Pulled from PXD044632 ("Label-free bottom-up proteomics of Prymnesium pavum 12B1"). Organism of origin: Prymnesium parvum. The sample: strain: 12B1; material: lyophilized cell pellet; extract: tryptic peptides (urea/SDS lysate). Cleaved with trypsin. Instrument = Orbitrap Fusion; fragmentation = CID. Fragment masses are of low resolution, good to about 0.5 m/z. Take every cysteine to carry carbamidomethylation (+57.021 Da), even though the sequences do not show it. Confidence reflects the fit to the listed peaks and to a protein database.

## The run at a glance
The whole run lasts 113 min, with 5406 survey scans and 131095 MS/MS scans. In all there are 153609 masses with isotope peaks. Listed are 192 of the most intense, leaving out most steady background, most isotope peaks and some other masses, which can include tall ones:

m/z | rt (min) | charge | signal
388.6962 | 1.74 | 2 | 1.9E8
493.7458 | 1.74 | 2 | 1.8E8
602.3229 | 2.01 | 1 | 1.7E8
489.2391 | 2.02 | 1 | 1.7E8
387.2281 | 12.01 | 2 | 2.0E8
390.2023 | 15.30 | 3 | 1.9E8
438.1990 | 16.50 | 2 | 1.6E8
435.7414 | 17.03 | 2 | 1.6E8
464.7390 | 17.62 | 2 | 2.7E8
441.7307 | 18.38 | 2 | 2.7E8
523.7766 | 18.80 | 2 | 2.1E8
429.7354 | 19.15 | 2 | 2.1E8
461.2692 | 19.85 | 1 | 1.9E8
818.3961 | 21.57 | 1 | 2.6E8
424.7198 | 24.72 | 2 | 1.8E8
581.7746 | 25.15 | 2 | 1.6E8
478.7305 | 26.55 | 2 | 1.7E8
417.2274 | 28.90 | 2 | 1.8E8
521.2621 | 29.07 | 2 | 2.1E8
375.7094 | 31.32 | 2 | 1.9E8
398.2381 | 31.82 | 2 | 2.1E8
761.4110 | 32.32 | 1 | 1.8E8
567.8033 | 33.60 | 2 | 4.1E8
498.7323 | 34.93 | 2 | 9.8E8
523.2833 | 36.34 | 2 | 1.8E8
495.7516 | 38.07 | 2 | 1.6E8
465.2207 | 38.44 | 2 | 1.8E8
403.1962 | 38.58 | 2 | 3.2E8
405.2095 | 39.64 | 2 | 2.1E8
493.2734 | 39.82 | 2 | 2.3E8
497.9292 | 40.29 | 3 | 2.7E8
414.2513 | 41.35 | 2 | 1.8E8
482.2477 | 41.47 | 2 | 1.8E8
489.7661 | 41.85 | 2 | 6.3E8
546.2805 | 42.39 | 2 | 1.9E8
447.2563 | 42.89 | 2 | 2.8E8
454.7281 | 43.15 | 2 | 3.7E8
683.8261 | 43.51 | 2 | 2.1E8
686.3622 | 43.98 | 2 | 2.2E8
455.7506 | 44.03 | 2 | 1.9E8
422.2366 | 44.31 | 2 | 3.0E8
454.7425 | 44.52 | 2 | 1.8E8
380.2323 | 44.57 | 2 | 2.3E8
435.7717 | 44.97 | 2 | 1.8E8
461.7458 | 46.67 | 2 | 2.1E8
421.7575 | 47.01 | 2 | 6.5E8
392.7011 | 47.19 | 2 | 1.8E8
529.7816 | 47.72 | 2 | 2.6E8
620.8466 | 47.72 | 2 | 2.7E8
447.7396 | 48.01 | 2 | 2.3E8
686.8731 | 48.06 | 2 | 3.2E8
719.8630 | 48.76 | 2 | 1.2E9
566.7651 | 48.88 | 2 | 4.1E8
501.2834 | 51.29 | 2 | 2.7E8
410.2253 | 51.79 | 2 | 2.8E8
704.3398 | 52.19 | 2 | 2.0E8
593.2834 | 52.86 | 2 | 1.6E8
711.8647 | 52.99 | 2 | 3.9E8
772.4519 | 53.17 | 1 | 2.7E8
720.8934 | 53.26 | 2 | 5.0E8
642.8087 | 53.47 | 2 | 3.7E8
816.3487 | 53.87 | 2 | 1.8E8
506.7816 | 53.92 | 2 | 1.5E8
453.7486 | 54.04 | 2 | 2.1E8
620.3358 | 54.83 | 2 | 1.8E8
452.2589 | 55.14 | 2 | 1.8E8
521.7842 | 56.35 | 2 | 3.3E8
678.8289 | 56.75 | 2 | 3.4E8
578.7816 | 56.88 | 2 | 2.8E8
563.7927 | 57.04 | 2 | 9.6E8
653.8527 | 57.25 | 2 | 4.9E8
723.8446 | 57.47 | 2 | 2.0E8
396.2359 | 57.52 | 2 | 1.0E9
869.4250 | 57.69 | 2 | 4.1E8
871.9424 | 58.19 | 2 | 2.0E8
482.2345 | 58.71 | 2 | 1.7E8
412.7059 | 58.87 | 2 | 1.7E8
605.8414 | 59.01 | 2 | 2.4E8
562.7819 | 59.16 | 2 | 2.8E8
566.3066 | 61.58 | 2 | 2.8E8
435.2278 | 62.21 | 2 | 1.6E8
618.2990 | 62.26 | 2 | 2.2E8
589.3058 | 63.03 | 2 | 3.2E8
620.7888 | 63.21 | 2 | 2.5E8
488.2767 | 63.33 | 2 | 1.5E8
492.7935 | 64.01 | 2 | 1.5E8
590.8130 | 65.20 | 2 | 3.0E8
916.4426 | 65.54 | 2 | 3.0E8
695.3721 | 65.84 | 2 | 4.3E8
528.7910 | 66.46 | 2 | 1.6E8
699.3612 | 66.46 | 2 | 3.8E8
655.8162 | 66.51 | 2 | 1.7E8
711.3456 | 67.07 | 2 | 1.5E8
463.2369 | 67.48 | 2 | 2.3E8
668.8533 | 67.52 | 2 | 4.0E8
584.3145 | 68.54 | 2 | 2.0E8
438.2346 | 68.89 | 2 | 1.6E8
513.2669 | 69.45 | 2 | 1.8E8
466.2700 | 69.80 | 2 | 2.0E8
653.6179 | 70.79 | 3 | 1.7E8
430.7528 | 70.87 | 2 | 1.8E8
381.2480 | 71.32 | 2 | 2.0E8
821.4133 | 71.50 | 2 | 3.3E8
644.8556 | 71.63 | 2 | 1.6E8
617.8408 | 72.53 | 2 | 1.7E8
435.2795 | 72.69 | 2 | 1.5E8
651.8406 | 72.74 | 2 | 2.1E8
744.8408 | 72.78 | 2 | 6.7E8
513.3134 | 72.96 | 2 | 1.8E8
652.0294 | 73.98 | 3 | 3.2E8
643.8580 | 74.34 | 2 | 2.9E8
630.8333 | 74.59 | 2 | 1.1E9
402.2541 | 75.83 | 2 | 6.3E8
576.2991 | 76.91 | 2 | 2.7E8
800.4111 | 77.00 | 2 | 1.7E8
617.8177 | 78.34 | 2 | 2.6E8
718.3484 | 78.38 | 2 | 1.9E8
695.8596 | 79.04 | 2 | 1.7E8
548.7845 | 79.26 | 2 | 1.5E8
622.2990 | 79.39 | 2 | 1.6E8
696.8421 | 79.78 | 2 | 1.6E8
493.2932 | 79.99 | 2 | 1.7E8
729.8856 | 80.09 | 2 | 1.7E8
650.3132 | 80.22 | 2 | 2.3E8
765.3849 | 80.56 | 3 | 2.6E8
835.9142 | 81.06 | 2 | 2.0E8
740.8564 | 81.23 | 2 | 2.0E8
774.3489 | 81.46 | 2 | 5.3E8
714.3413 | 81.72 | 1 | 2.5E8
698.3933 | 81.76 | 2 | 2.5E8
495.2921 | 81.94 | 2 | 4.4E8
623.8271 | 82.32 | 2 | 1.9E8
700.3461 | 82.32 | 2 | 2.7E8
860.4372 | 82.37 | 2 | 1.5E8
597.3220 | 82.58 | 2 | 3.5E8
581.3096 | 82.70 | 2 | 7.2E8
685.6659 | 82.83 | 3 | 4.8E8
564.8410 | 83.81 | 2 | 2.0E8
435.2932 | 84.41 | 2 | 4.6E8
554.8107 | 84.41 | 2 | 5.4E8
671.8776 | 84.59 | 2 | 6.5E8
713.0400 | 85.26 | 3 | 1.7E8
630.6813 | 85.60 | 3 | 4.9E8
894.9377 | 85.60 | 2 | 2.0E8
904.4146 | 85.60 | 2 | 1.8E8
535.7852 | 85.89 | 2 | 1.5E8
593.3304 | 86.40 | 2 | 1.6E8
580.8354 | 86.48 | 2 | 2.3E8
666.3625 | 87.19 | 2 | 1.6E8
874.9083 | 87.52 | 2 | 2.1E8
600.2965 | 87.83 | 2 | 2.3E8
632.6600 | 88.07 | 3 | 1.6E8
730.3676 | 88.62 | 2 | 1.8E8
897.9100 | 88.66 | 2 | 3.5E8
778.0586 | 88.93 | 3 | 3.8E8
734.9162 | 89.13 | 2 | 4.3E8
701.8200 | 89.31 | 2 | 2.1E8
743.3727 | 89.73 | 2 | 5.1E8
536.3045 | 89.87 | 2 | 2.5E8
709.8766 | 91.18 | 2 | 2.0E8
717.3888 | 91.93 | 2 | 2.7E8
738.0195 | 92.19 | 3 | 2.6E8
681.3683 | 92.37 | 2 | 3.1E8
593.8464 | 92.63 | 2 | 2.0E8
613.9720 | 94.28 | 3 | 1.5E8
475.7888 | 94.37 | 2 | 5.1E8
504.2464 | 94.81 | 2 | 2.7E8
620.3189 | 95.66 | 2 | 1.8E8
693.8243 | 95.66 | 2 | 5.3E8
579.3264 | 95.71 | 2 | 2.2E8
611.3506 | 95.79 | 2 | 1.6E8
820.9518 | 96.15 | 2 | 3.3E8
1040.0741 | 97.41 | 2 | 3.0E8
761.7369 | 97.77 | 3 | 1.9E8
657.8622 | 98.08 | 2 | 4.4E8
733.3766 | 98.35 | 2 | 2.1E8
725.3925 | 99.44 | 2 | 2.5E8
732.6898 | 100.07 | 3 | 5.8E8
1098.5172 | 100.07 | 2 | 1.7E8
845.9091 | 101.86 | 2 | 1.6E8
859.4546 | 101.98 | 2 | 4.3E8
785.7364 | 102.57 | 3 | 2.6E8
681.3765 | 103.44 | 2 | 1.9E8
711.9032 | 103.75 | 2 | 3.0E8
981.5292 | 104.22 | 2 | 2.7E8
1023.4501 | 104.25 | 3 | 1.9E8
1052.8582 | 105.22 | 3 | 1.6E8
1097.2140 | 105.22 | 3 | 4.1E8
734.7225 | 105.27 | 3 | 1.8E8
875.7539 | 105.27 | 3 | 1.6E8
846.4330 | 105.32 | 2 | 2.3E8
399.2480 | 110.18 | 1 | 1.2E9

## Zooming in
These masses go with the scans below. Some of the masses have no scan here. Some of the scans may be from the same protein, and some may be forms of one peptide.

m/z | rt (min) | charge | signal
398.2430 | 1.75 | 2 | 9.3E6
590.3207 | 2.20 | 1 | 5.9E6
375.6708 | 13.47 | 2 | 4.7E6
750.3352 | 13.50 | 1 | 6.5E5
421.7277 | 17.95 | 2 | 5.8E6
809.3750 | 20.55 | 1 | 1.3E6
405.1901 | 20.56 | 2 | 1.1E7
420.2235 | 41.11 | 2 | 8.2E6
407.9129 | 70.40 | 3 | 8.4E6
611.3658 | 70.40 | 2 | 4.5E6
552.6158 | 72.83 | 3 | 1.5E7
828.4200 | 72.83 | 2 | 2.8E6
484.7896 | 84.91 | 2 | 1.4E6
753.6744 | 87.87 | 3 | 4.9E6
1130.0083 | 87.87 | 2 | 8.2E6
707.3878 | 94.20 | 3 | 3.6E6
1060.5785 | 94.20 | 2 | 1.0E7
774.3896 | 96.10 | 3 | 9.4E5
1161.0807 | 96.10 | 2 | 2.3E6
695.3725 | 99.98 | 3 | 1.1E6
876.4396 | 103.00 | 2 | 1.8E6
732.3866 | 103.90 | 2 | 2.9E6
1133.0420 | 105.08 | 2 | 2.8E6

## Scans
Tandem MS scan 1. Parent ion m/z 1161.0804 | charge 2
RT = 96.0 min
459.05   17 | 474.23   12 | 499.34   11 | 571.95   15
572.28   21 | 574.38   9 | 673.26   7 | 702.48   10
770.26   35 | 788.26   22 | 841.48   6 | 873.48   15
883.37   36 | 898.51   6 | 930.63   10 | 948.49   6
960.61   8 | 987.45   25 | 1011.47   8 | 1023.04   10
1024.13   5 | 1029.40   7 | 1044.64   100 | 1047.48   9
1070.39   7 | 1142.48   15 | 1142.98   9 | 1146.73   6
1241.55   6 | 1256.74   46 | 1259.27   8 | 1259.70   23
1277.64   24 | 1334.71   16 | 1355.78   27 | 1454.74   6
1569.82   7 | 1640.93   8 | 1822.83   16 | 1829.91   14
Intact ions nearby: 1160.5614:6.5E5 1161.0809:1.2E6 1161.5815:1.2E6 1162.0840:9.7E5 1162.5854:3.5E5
Shortlist:
1) STSSEPYDVVVIGGGPGGYPAAIK (90%)
Source protein: Dihydrolipoyl dehydrogenase (AB1Y20_007235, A0AB34ITY1)
Matched peaks:
459.05   17 n/a | 474.23   12 b5-H2O | 499.34   11 y5 | 571.95   15 n/a
572.28   21 b6-NH3 | 574.38   9 n/a | 673.26   7 n/a | 702.48   10 y7-NH3
770.26   35 n/a | 788.26   22 n/a | 841.48   6 n/a | 873.48   15 y9
883.37   36 n/a | 898.51   6 n/a | 930.63   10 y10 | 948.49   6 b9-H2O
960.61   8 n/a | 987.45   25 y11 | 1011.47   8 n/a | 1023.04   10 n/a
1024.13   5 n/a | 1029.40   7 n/a | 1044.64   100 y12 | 1047.48   9 b10-H2O
1070.39   7 n/a | 1142.48   15 n/a | 1142.98   9 n/a | 1146.73   6 b11-H2O
1241.55   6 n/a | 1256.74   46 y14 | 1259.27   8 n/a | 1259.70   23 b12-H2O
1277.64   24 b12 | 1334.71   16 b13 | 1355.78   27 y15 | 1454.74   6 y16
1569.82   7 y17 | 1640.93   8 n/a | 1822.83   16 b19 | 1829.91   14 y19

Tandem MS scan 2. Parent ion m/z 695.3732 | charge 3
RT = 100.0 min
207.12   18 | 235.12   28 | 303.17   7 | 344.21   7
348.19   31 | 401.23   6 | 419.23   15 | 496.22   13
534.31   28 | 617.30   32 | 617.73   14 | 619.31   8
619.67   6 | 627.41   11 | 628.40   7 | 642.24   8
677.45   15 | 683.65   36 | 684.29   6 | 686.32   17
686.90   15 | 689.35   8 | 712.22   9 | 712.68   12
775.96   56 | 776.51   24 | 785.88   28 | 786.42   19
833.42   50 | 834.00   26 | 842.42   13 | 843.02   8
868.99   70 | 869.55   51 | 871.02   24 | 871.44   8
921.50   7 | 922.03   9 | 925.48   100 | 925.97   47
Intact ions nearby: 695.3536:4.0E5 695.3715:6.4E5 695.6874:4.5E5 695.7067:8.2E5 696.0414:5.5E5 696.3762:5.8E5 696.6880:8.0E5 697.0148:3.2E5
Shortlist:
1) SFLADPANDYLPGPLPLKR (90%)
Source protein: DJ-1/PfpI domain-containing protein (AB1Y20_009498, A0AB34K580)
Matched peaks:
207.12   18 a2 | 235.12   28 b2 | 303.17   7 y2 | 344.21   7 n/a
348.19   31 b3 | 401.23   6 b4-H2O | 419.23   15 b4 | 496.22   13 y9 2+ or y4-NH3
534.31   28 b5 | 617.30   32 n/a | 617.73   14 y17 3+ | 619.31   8 n/a
619.67   6 n/a | 627.41   11 n/a | 628.40   7 n/a | 642.24   8 n/a
677.45   15 n/a | 683.65   36 n/a | 684.29   6 b7-H2O | 686.32   17 n/a
686.90   15 n/a | 689.35   8 precursor-H2O 3+ | 712.22   9 n/a | 712.68   12 n/a
775.96   56 y14 2+ | 776.51   24 n/a | 785.88   28 n/a | 786.42   19 b15 2+
833.42   50 y15 2+ | 834.00   26 n/a | 842.42   13 n/a | 843.02   8 n/a
868.99   70 y16 2+ | 869.55   51 n/a | 871.02   24 n/a | 871.44   8 n/a
921.50   7 n/a | 922.03   9 n/a | 925.48   100 y17 2+ | 925.97   47 n/a

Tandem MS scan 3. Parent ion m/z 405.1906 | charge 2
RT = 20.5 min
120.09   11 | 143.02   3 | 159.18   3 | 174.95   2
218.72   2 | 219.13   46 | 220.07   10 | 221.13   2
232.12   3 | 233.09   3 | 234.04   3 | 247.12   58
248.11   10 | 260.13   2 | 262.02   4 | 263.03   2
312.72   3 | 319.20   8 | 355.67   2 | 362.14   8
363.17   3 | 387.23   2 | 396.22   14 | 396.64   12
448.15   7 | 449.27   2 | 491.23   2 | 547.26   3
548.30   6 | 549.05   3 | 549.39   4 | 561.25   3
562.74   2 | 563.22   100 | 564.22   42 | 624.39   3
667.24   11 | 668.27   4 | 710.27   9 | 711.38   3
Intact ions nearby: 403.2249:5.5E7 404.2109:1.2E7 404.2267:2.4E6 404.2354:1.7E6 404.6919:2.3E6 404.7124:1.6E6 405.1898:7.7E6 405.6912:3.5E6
Shortlist:
1) VFDESGR (95%)
Source protein: Uncharacterized protein (AB1Y20_020885, A0AB34JUU1)
Matched peaks:
120.09   11 Imm-F | 143.02   3 n/a | 159.18   3 n/a | 174.95   2 y1
218.72   2 n/a | 219.13   46 a2 | 220.07   10 n/a | 221.13   2 n/a
232.12   3 y2 | 233.09   3 n/a | 234.04   3 n/a | 247.12   58 b2
248.11   10 n/a | 260.13   2 n/a | 262.02   4 n/a | 263.03   2 n/a
312.72   3 n/a | 319.20   8 y3 | 355.67   2 y6 2+ | 362.14   8 b3
363.17   3 n/a | 387.23   2 n/a | 396.22   14 precursor-H2O 2+ | 396.64   12 n/a
448.15   7 y4 | 449.27   2 y4 M+1 | 491.23   2 b4 | 547.26   3 n/a
548.30   6 n/a | 549.05   3 n/a | 549.39   4 n/a | 561.25   3 n/a
562.74   2 n/a | 563.22   100 y5 | 564.22   42 y5 M+1 | 624.39   3 n/a
667.24   11 n/a | 668.27   4 n/a | 710.27   9 y6 | 711.38   3 y6 M+1

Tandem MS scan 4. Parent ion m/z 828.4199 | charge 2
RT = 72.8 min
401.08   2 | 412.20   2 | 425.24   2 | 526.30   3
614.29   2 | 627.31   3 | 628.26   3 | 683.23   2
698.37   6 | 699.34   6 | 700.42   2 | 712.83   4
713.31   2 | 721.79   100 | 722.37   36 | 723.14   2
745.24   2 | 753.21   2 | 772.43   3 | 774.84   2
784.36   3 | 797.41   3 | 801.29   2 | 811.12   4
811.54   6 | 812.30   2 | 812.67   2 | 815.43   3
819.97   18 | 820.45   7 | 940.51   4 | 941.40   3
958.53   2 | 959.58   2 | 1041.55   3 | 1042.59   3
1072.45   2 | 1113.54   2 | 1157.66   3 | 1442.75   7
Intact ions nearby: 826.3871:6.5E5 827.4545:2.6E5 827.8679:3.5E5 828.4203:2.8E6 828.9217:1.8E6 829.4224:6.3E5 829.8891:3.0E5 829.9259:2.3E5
Shortlist:
1) ITPGMDTEIATTLHR (99%)
Source protein: Dihydrolipoyl dehydrogenase (AB1Y20_007235, A0AB34ITY1)
Matched peaks:
401.08   2 n/a | 412.20   2 n/a | 425.24   2 y3 | 526.30   3 y4
614.29   2 n/a | 627.31   3 y5 | 628.26   3 n/a | 683.23   2 n/a
698.37   6 n/a | 699.34   6 n/a | 700.42   2 n/a | 712.83   4 n/a
713.31   2 n/a | 721.79   100 y13 2+ | 722.37   36 n/a | 723.14   2 n/a
745.24   2 n/a | 753.21   2 n/a | 772.43   3 n/a | 774.84   2 n/a
784.36   3 n/a | 797.41   3 n/a | 801.29   2 n/a | 811.12   4 n/a
811.54   6 y7 | 812.30   2 n/a | 812.67   2 n/a | 815.43   3 n/a
819.97   18 n/a | 820.45   7 n/a | 940.51   4 n/a | 941.40   3 n/a
958.53   2 b9 | 959.58   2 n/a | 1041.55   3 y9 | 1042.59   3 n/a
1072.45   2 n/a | 1113.54   2 n/a | 1157.66   3 n/a | 1442.75   7 n/a

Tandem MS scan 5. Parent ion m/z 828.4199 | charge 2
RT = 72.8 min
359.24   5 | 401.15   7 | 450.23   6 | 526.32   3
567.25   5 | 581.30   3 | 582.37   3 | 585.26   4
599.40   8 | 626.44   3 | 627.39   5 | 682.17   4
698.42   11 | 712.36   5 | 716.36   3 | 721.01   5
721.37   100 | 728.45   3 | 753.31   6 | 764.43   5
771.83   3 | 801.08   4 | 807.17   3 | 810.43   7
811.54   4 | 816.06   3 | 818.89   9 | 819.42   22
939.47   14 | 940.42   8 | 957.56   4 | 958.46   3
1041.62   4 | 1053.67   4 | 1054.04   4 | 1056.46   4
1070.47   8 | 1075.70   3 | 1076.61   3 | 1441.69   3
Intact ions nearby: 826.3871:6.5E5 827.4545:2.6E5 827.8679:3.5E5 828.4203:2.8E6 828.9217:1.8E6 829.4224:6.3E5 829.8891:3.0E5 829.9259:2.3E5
The same precursor as scan 4 and at about the same time. The peaks in common include scan 4's b9, y4, y5, y9 and y13 2+.
Shortlist:
1) ITPGMDTEIATTLHR (99%)
Source protein: Dihydrolipoyl dehydrogenase (AB1Y20_007235, A0AB34ITY1)
Matched peaks:
359.24   5 n/a | 401.15   7 n/a | 450.23   6 n/a | 526.32   3 y4
567.25   5 n/a | 581.30   3 n/a | 582.37   3 n/a | 585.26   4 n/a
599.40   8 n/a | 626.44   3 n/a | 627.39   5 y5 | 682.17   4 n/a
698.42   11 y6 | 712.36   5 n/a | 716.36   3 b7 | 721.01   5 n/a
721.37   100 y13 2+ | 728.45   3 n/a | 753.31   6 n/a | 764.43   5 n/a
771.83   3 y14 2+ | 801.08   4 n/a | 807.17   3 n/a | 810.43   7 n/a
811.54   4 n/a | 816.06   3 n/a | 818.89   9 n/a | 819.42   22 precursor-H2O 2+
939.47   14 n/a | 940.42   8 n/a | 957.56   4 n/a | 958.46   3 b9
1041.62   4 y9 | 1053.67   4 n/a | 1054.04   4 n/a | 1056.46   4 n/a
1070.47   8 n/a | 1075.70   3 n/a | 1076.61   3 n/a | 1441.69   3 y13

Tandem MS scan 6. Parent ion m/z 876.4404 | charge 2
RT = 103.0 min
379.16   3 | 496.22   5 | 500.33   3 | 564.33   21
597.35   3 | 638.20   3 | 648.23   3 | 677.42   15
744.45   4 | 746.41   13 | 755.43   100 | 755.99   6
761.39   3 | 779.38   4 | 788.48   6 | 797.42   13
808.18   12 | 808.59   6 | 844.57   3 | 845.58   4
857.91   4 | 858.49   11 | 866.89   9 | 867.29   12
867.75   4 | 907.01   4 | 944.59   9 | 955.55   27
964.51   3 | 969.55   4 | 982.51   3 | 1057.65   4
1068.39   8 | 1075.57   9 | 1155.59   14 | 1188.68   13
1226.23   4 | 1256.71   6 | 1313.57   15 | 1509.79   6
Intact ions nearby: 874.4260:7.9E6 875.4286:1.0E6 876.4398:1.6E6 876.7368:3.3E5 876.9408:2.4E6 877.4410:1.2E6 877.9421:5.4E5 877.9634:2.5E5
Shortlist:
1) LEPVGTSLFMLNAM[Oxidation]GR (99%)
Source protein: Uncharacterized protein (AB1Y20_020885, A0AB34JUU1)
Matched peaks:
379.16   3 y3 | 496.22   5 b5 | 500.33   3 n/a | 564.33   21 y5
597.35   3 b6 | 638.20   3 n/a | 648.23   3 n/a | 677.42   15 y6
744.45   4 n/a | 746.41   13 y14-H2O 2+ | 755.43   100 y14 2+ | 755.99   6 n/a
761.39   3 n/a | 779.38   4 b8-H2O | 788.48   6 n/a | 797.42   13 b8
808.18   12 y7 | 808.59   6 n/a | 844.57   3 n/a | 845.58   4 n/a
857.91   4 n/a | 858.49   11 n/a | 866.89   9 n/a | 867.29   12 precursor-H2O 2+
867.75   4 n/a | 907.01   4 n/a | 944.59   9 b9 | 955.55   27 y8
964.51   3 n/a | 969.55   4 n/a | 982.51   3 n/a | 1057.65   4 b10-H2O
1068.39   8 y9 | 1075.57   9 b10 | 1155.59   14 y10 | 1188.68   13 b11
1226.23   4 n/a | 1256.71   6 y11 | 1313.57   15 y12 | 1509.79   6 y14

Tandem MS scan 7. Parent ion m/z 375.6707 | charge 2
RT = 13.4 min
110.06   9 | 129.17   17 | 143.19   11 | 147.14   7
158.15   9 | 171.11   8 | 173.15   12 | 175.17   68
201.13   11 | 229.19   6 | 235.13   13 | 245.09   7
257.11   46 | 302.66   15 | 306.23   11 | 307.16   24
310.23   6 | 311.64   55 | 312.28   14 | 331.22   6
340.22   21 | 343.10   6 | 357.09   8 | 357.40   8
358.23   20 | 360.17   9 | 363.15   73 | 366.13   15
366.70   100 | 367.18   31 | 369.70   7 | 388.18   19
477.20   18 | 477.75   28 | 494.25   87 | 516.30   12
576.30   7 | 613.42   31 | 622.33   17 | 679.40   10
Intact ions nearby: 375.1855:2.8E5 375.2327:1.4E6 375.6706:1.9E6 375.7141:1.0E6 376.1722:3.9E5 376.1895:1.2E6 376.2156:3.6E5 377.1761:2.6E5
Shortlist:
1) AGQMGMR (99%)
Source protein: Dihydrolipoyl dehydrogenase (AB1Y20_007235, A0AB34ITY1)
Matched peaks:
110.06   9 n/a | 129.17   17 b2 | 143.19   11 n/a | 147.14   7 n/a
158.15   9 y1-NH3 | 171.11   8 n/a | 173.15   12 n/a | 175.17   68 y1
201.13   11 n/a | 229.19   6 a3 | 235.13   13 n/a | 245.09   7 n/a
257.11   46 b3 | 302.66   15 n/a | 306.23   11 y2 | 307.16   24 n/a
310.23   6 n/a | 311.64   55 y5 2+ | 312.28   14 n/a | 331.22   6 n/a
340.22   21 y6 2+ | 343.10   6 n/a | 357.09   8 n/a | 357.40   8 n/a
358.23   20 n/a | 360.17   9 a4 | 363.15   73 y3 | 366.13   15 n/a
366.70   100 precursor-H2O 2+ | 367.18   31 n/a | 369.70   7 n/a | 388.18   19 b4
477.20   18 y4-NH3 | 477.75   28 n/a | 494.25   87 y4 | 516.30   12 n/a
576.30   7 b6 | 613.42   31 n/a | 622.33   17 y5 | 679.40   10 y6

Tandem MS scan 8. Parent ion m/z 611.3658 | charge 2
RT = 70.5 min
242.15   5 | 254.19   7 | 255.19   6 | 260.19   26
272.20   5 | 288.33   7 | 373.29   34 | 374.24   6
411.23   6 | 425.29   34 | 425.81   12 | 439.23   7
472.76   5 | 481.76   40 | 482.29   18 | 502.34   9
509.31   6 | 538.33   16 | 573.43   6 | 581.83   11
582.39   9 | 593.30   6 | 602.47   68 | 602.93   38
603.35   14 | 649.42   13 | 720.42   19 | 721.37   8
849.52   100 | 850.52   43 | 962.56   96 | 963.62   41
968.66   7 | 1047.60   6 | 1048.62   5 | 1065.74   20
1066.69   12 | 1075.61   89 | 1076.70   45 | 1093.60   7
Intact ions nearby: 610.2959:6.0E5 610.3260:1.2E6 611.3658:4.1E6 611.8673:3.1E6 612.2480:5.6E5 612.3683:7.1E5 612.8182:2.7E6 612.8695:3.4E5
Shortlist:
1) RPGGAPLAELLK (99%)
Source protein: Uncharacterized protein (AB1Y20_020885, A0AB34JUU1)
Matched peaks:
242.15   5 y2-H2O | 254.19   7 b2 | 255.19   6 n/a | 260.19   26 y2
272.20   5 n/a | 288.33   7 n/a | 373.29   34 y3 | 374.24   6 y3 M+1
411.23   6 a5 | 425.29   34 b9 2+ | 425.81   12 n/a | 439.23   7 b5
472.76   5 n/a | 481.76   40 b10 2+ | 482.29   18 n/a | 502.34   9 y4
509.31   6 n/a | 538.33   16 b11 2+ | 573.43   6 y5 | 581.83   11 n/a
582.39   9 n/a | 593.30   6 n/a | 602.47   68 precursor-H2O 2+ | 602.93   38 n/a
603.35   14 n/a | 649.42   13 b7 | 720.42   19 b8 | 721.37   8 b8 M+1
849.52   100 b9 | 850.52   43 b9 M+1 | 962.56   96 b10 | 963.62   41 b10 M+1
968.66   7 y10 | 1047.60   6 n/a | 1048.62   5 n/a | 1065.74   20 y11
1066.69   12 y11 M+1 | 1075.61   89 b11 | 1076.70   45 b11 M+1 | 1093.60   7 n/a

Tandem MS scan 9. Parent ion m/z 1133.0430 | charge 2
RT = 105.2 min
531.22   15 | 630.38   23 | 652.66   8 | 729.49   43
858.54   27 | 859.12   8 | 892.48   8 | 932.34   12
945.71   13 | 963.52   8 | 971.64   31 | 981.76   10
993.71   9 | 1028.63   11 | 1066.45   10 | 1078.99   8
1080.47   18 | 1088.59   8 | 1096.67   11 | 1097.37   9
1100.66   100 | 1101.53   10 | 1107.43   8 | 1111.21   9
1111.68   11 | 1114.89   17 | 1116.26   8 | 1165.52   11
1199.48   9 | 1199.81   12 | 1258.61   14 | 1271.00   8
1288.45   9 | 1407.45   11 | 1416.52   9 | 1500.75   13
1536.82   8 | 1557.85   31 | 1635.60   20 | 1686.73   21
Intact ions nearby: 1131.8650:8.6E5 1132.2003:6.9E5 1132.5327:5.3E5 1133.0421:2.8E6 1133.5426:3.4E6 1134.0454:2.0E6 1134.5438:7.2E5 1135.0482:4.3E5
Shortlist:
1) VTYTNEGDDAVELEVVDGLAR (99%)
Source protein: Uncharacterized protein (AB1Y20_020885, A0AB34JUU1)
Matched peaks:
531.22   15 y5 | 630.38   23 y6 | 652.66   8 n/a | 729.49   43 y7
858.54   27 y8 | 859.12   8 n/a | 892.48   8 n/a | 932.34   12 n/a
945.71   13 n/a | 963.52   8 n/a | 971.64   31 y9 | 981.76   10 n/a
993.71   9 n/a | 1028.63   11 n/a | 1066.45   10 b10 | 1078.99   8 n/a
1080.47   18 n/a | 1088.59   8 n/a | 1096.67   11 n/a | 1097.37   9 n/a
1100.66   100 y10 | 1101.53   10 y10 M+1 | 1107.43   8 n/a | 1111.21   9 n/a
1111.68   11 n/a | 1114.89   17 n/a | 1116.26   8 n/a | 1165.52   11 b11
1199.48   9 n/a | 1199.81   12 y11 | 1258.61   14 n/a | 1271.00   8 n/a
1288.45   9 n/a | 1407.45   11 b13 | 1416.52   9 n/a | 1500.75   13 y14
1536.82   8 b14 | 1557.85   31 y15 | 1635.60   20 b15 | 1686.73   21 y16

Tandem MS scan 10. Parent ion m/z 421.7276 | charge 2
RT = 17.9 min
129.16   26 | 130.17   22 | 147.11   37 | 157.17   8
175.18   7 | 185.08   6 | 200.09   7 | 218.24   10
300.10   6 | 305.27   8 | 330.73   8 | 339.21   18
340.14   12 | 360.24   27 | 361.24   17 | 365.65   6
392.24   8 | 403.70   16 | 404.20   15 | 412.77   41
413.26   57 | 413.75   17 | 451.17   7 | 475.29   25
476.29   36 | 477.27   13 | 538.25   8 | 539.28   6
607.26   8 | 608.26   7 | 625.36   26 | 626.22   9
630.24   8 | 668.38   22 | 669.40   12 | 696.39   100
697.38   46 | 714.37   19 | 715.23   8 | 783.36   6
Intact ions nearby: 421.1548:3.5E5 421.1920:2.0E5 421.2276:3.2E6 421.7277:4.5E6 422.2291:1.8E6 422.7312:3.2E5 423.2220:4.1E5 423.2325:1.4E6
Shortlist:
1) RFFSSAK (99%)
Source protein: Uncharacterized protein (AB1Y20_020885, A0AB34JUU1)
Matched peaks:
129.16   26 a1 or y1-H2O | 130.17   22 n/a | 147.11   37 y1 | 157.17   8 n/a
175.18   7 n/a | 185.08   6 n/a | 200.09   7 y2-H2O | 218.24   10 y2
300.10   6 n/a | 305.27   8 y3 | 330.73   8 n/a | 339.21   18 n/a
340.14   12 n/a | 360.24   27 n/a | 361.24   17 n/a | 365.65   6 n/a
392.24   8 y4 | 403.70   16 n/a | 404.20   15 n/a | 412.77   41 precursor-H2O 2+
413.26   57 n/a | 413.75   17 n/a | 451.17   7 b3 | 475.29   25 n/a
476.29   36 n/a | 477.27   13 n/a | 538.25   8 b4 | 539.28   6 n/a
607.26   8 b5-H2O | 608.26   7 n/a | 625.36   26 b5 | 626.22   9 b5 M+1
630.24   8 n/a | 668.38   22 y6-H2O or a6 | 669.40   12 n/a | 696.39   100 b6
697.38   46 b6 M+1 | 714.37   19 n/a | 715.23   8 n/a | 783.36   6 n/a

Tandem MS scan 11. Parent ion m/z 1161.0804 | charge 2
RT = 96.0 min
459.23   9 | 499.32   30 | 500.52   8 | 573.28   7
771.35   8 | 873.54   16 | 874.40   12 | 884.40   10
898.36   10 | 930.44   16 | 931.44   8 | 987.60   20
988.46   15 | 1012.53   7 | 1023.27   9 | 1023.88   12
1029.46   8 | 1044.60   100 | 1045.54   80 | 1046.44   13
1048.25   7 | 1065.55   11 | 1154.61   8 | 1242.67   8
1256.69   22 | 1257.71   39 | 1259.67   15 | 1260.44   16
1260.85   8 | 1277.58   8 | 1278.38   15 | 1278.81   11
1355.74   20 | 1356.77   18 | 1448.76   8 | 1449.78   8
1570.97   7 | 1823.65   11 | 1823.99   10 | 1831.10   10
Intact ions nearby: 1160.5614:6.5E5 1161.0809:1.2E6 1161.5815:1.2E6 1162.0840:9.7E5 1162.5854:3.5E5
Same precursor as scan 1 and at about the same time. The peaks in common include scan 1's b12, y5, y9, y10, y11, y12, y14 and y15.
Shortlist:
1) STSSEPYDVVVIGGGPGGYPAAIK (90%)
Source protein: Dihydrolipoyl dehydrogenase (AB1Y20_007235, A0AB34ITY1)
Matched peaks:
459.23   9 n/a | 499.32   30 y5 | 500.52   8 n/a | 573.28   7 n/a
771.35   8 n/a | 873.54   16 y9 | 874.40   12 n/a | 884.40   10 n/a
898.36   10 n/a | 930.44   16 y10 | 931.44   8 y10 M+1 | 987.60   20 y11
988.46   15 y11 M+1 | 1012.53   7 n/a | 1023.27   9 n/a | 1023.88   12 y21 2+
1029.46   8 n/a | 1044.60   100 y12 | 1045.54   80 y12 M+1 | 1046.44   13 n/a
1048.25   7 n/a | 1065.55   11 b10 | 1154.61   8 n/a | 1242.67   8 n/a
1256.69   22 y14 | 1257.71   39 n/a | 1259.67   15 b12-H2O | 1260.44   16 n/a
1260.85   8 n/a | 1277.58   8 b12 | 1278.38   15 n/a | 1278.81   11 n/a
1355.74   20 y15 | 1356.77   18 y15 M+1 | 1448.76   8 b15 | 1449.78   8 b15 M+1
1570.97   7 n/a | 1823.65   11 n/a | 1823.99   10 n/a | 1831.10   10 n/a

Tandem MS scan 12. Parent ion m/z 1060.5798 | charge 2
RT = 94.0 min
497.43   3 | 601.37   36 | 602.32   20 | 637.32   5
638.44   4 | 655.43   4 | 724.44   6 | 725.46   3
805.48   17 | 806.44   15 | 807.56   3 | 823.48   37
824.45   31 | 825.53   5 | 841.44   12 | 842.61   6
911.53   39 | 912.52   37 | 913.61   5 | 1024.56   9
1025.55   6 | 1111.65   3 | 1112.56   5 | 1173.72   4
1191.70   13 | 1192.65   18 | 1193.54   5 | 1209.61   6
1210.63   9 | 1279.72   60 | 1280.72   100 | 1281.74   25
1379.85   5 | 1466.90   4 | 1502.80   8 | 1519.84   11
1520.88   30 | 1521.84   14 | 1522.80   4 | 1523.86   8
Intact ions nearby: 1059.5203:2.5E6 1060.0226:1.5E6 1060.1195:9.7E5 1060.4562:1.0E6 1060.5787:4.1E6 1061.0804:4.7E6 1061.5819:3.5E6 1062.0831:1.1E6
Shortlist:
1) NIVVATGSVPASLPNVPIDEK (90%)
Source protein: Dihydrolipoyl dehydrogenase (AB1Y20_007235, A0AB34ITY1)
Matched peaks:
497.43   3 b5 | 601.37   36 y5 | 602.32   20 n/a | 637.32   5 b7-H2O
638.44   4 n/a | 655.43   4 b7 | 724.44   6 b8-H2O | 725.46   3 n/a
805.48   17 n/a | 806.44   15 n/a | 807.56   3 n/a | 823.48   37 b9-H2O
824.45   31 n/a | 825.53   5 n/a | 841.44   12 b9 | 842.61   6 b9 M+1
911.53   39 y8 | 912.52   37 n/a | 913.61   5 n/a | 1024.56   9 y9
1025.55   6 y9 M+1 | 1111.65   3 y10 | 1112.56   5 n/a | 1173.72   4 n/a
1191.70   13 b13-H2O | 1192.65   18 b13-NH3 | 1193.54   5 b13-NH3 M+1 | 1209.61   6 b13
1210.63   9 n/a | 1279.72   60 y12 | 1280.72   100 n/a | 1281.74   25 n/a
1379.85   5 n/a | 1466.90   4 n/a | 1502.80   8 b16-NH3 | 1519.84   11 b16
1520.88   30 n/a | 1521.84   14 n/a | 1522.80   4 n/a | 1523.86   8 n/a

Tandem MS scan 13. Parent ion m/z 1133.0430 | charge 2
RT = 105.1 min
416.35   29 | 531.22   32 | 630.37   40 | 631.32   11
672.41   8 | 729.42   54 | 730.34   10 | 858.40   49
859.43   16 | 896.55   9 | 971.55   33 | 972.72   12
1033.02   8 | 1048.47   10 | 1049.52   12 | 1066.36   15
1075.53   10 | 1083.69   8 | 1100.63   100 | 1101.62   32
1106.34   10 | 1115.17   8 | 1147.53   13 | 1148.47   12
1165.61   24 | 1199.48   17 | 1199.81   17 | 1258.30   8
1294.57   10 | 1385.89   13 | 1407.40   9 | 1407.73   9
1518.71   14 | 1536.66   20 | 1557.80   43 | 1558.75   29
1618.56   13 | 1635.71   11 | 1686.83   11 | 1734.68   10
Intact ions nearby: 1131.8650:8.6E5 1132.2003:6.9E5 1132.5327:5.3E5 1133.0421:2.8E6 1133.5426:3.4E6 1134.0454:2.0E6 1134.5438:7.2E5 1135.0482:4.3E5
Same precursor as scan 9 and at about the same time. The peaks in common include scan 9's y6, y7, y8, y9, y10, y11, y15 and y16.
Shortlist:
1) VTYTNEGDDAVELEVVDGLAR (99%)
Source protein: Uncharacterized protein (AB1Y20_020885, A0AB34JUU1)
Matched peaks:
416.35   29 y4 | 531.22   32 y5 | 630.37   40 y6 | 631.32   11 y6 M+1
672.41   8 n/a | 729.42   54 y7 | 730.34   10 y7 M+1 | 858.40   49 y8
859.43   16 y8 M+1 | 896.55   9 n/a | 971.55   33 y9 | 972.72   12 y9 M+1
1033.02   8 y19 2+ | 1048.47   10 b10-H2O | 1049.52   12 b10-NH3 | 1066.36   15 b10
1075.53   10 n/a | 1083.69   8 y20 2+ or y10-NH3 | 1100.63   100 y10 | 1101.62   32 y10 M+1
1106.34   10 n/a | 1115.17   8 n/a | 1147.53   13 b11-H2O | 1148.47   12 n/a
1165.61   24 b11 | 1199.48   17 y11 | 1199.81   17 n/a | 1258.30   8 n/a
1294.57   10 b12 | 1385.89   13 y13 | 1407.40   9 n/a | 1407.73   9 b13
1518.71   14 b14-H2O | 1536.66   20 b14 | 1557.80   43 y15 | 1558.75   29 y15 M+1
1618.56   13 n/a | 1635.71   11 b15 | 1686.83   11 y16 | 1734.68   10 b16

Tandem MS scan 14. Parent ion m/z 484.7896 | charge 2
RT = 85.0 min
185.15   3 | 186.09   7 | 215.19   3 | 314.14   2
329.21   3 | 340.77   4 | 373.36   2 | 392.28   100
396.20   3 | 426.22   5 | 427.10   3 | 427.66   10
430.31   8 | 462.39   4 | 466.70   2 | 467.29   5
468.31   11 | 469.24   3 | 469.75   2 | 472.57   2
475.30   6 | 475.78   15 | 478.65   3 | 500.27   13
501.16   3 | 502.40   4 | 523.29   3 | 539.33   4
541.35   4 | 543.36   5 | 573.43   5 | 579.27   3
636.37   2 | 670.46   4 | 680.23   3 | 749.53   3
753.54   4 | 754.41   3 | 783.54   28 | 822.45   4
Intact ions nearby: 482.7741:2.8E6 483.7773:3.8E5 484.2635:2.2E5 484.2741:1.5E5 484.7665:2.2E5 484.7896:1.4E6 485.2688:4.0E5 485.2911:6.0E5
Compared with scan 8, the neutral mass is about 253.15 Da lighter. The peaks in common include scan 8's y3, y4 and y5. Shifted by that mass: scan 8's b5 to 186.09 (b3 here), b7 to 396.20 (b5 here), b8 to 467.29 (b6 here), b11 to 822.45 (b9 here).
Shortlist:
1) GGAPLAELLK (99%)
Source protein: Uncharacterized protein (AB1Y20_020885, A0AB34JUU1)
Matched peaks:
185.15   3 n/a | 186.09   7 b3 | 215.19   3 n/a | 314.14   2 n/a
329.21   3 n/a | 340.77   4 n/a | 373.36   2 y3 | 392.28   100 y7 2+
396.20   3 b5 | 426.22   5 n/a | 427.10   3 n/a | 427.66   10 y8 2+
430.31   8 n/a | 462.39   4 n/a | 466.70   2 n/a | 467.29   5 b6
468.31   11 n/a | 469.24   3 n/a | 469.75   2 n/a | 472.57   2 n/a
475.30   6 n/a | 475.78   15 precursor-H2O 2+ | 478.65   3 n/a | 500.27   13 n/a
501.16   3 n/a | 502.40   4 y4 | 523.29   3 n/a | 539.33   4 n/a
541.35   4 n/a | 543.36   5 n/a | 573.43   5 y5 | 579.27   3 n/a
636.37   2 n/a | 670.46   4 n/a | 680.23   3 n/a | 749.53   3 n/a
753.54   4 n/a | 754.41   3 n/a | 783.54   28 y7 | 822.45   4 b9

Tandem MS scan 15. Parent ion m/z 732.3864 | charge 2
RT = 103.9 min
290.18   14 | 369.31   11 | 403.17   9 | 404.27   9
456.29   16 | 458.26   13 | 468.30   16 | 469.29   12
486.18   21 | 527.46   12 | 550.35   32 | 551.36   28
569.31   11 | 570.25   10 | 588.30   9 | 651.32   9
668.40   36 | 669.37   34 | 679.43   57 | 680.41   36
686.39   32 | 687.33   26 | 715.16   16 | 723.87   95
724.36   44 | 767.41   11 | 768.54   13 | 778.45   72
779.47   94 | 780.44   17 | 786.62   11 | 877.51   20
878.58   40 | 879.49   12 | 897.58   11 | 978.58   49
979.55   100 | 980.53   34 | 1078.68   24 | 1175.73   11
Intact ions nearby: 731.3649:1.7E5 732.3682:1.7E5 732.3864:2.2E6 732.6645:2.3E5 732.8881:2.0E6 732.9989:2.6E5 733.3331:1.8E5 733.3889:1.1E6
Shortlist:
1) LGSEVTVVEFLDR (99%)
Source protein: Dihydrolipoyl dehydrogenase (AB1Y20_007235, A0AB34ITY1)
Matched peaks:
290.18   14 y2 | 369.31   11 b4-H2O | 403.17   9 y3 | 404.27   9 n/a
456.29   16 n/a | 458.26   13 a5 | 468.30   16 b5-H2O | 469.29   12 n/a
486.18   21 b5 | 527.46   12 n/a | 550.35   32 y4 | 551.36   28 n/a
569.31   11 b6-H2O | 570.25   10 n/a | 588.30   9 n/a | 651.32   9 n/a
668.40   36 b7-H2O | 669.37   34 n/a | 679.43   57 y5 | 680.41   36 n/a
686.39   32 b7 | 687.33   26 n/a | 715.16   16 n/a | 723.87   95 n/a
724.36   44 precursor-NH3 2+ | 767.41   11 b8-H2O | 768.54   13 n/a | 778.45   72 y6
779.47   94 n/a | 780.44   17 n/a | 786.62   11 n/a | 877.51   20 y7
878.58   40 n/a | 879.49   12 n/a | 897.58   11 n/a | 978.58   49 y8
979.55   100 n/a | 980.53   34 n/a | 1078.68   24 n/a | 1175.73   11 n/a

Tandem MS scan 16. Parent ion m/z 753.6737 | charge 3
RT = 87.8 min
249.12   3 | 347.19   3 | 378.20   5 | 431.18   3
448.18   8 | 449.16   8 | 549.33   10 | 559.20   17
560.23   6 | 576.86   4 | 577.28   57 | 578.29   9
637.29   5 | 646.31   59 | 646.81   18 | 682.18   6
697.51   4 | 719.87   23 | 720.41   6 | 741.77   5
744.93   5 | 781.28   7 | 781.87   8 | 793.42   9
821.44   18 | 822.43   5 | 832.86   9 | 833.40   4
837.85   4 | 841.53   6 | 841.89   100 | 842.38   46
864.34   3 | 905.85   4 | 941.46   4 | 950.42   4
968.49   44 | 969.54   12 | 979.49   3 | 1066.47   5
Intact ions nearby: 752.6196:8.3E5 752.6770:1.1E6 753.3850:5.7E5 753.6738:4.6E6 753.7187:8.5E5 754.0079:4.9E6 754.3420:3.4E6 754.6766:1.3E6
Shortlist:
1) TFEAQPFFPQSDADETTTAR (99%)
Source protein: Uncharacterized protein (AB1Y20_020885, A0AB34JUU1)
Matched peaks:
249.12   3 b2 | 347.19   3 y3 | 378.20   5 b3 | 431.18   3 n/a
448.18   8 y4 | 449.16   8 n/a | 549.33   10 y5 | 559.20   17 b5-H2O
560.23   6 n/a | 576.86   4 n/a | 577.28   57 b5 | 578.29   9 b5 M+1
637.29   5 y12-H2O 2+ | 646.31   59 y12 2+ | 646.81   18 n/a | 682.18   6 n/a
697.51   4 n/a | 719.87   23 y13 2+ | 720.41   6 n/a | 741.77   5 n/a
744.93   5 n/a | 781.28   7 n/a | 781.87   8 n/a | 793.42   9 n/a
821.44   18 b7 | 822.43   5 b7 M+1 | 832.86   9 y15-H2O 2+ | 833.40   4 n/a
837.85   4 n/a | 841.53   6 n/a | 841.89   100 y15 2+ | 842.38   46 n/a
864.34   3 y8 | 905.85   4 y16 2+ | 941.46   4 y17 2+ | 950.42   4 b8-H2O
968.49   44 b8 | 969.54   12 b8 M+1 | 979.49   3 y9 | 1066.47   5 y10

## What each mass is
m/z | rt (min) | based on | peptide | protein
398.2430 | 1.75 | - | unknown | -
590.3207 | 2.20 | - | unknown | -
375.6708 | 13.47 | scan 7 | AGQMGMR | Dihydrolipoyl dehydrogenase (A0AB34ITY1)
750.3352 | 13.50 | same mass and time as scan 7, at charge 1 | AGQMGMR | Dihydrolipoyl dehydrogenase (A0AB34ITY1)
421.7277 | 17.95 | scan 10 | RFFSSAK | Uncharacterized protein (A0AB34JUU1)
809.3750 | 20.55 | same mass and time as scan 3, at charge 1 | VFDESGR | Uncharacterized protein (A0AB34JUU1)
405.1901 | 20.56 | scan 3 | VFDESGR | Uncharacterized protein (A0AB34JUU1)
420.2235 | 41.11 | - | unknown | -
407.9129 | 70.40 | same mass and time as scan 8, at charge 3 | RPGGAPLAELLK | Uncharacterized protein (A0AB34JUU1)
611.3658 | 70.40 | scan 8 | RPGGAPLAELLK | Uncharacterized protein (A0AB34JUU1)
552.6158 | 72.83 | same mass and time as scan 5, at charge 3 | ITPGMDTEIATTLHR | Dihydrolipoyl dehydrogenase (A0AB34ITY1)
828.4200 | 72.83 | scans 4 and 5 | ITPGMDTEIATTLHR | Dihydrolipoyl dehydrogenase (A0AB34ITY1)
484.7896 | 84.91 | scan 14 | GGAPLAELLK | Uncharacterized protein (A0AB34JUU1)
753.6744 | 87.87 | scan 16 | TFEAQPFFPQSDADETTTAR | Uncharacterized protein (A0AB34JUU1)
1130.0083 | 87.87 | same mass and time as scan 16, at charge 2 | TFEAQPFFPQSDADETTTAR | Uncharacterized protein (A0AB34JUU1)
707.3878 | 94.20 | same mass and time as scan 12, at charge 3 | NIVVATGSVPASLPNVPIDEK | Dihydrolipoyl dehydrogenase (A0AB34ITY1)
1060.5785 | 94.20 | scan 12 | NIVVATGSVPASLPNVPIDEK | Dihydrolipoyl dehydrogenase (A0AB34ITY1)
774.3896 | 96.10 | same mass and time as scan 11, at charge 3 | STSSEPYDVVVIGGGPGGYPAAIK | Dihydrolipoyl dehydrogenase (A0AB34ITY1)
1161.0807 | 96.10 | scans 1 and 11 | STSSEPYDVVVIGGGPGGYPAAIK | Dihydrolipoyl dehydrogenase (A0AB34ITY1)
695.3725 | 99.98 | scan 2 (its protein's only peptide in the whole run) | SFLADPANDYLPGPLPLKR | DJ-1/PfpI domain-containing protein (A0AB34K580) (rests on one peptide)
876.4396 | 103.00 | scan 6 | LEPVGTSLFMLNAM[Oxidation]GR | Uncharacterized protein (A0AB34JUU1)
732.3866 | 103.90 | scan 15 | LGSEVTVVEFLDR | Dihydrolipoyl dehydrogenase (A0AB34ITY1)
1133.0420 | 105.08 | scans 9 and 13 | VTYTNEGDDAVELEVVDGLAR | Uncharacterized protein (A0AB34JUU1)

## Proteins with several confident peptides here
- Scans 1, 4, 5, 7, 11, 12 and 15: 5 peptides of Dihydrolipoyl dehydrogenase (AB1Y20_007235, A0AB34ITY1). These scans cover residues 36-66, 178-198 and 235-262 of its 507 residues.
- Scans 3, 6, 8, 9, 10, 13, 14 and 16: 7 peptides of Uncharacterized protein (AB1Y20_020885, A0AB34JUU1). These scans cover residues 75-81, 162-181, 223-259 and 330-348 of its 1169 residues.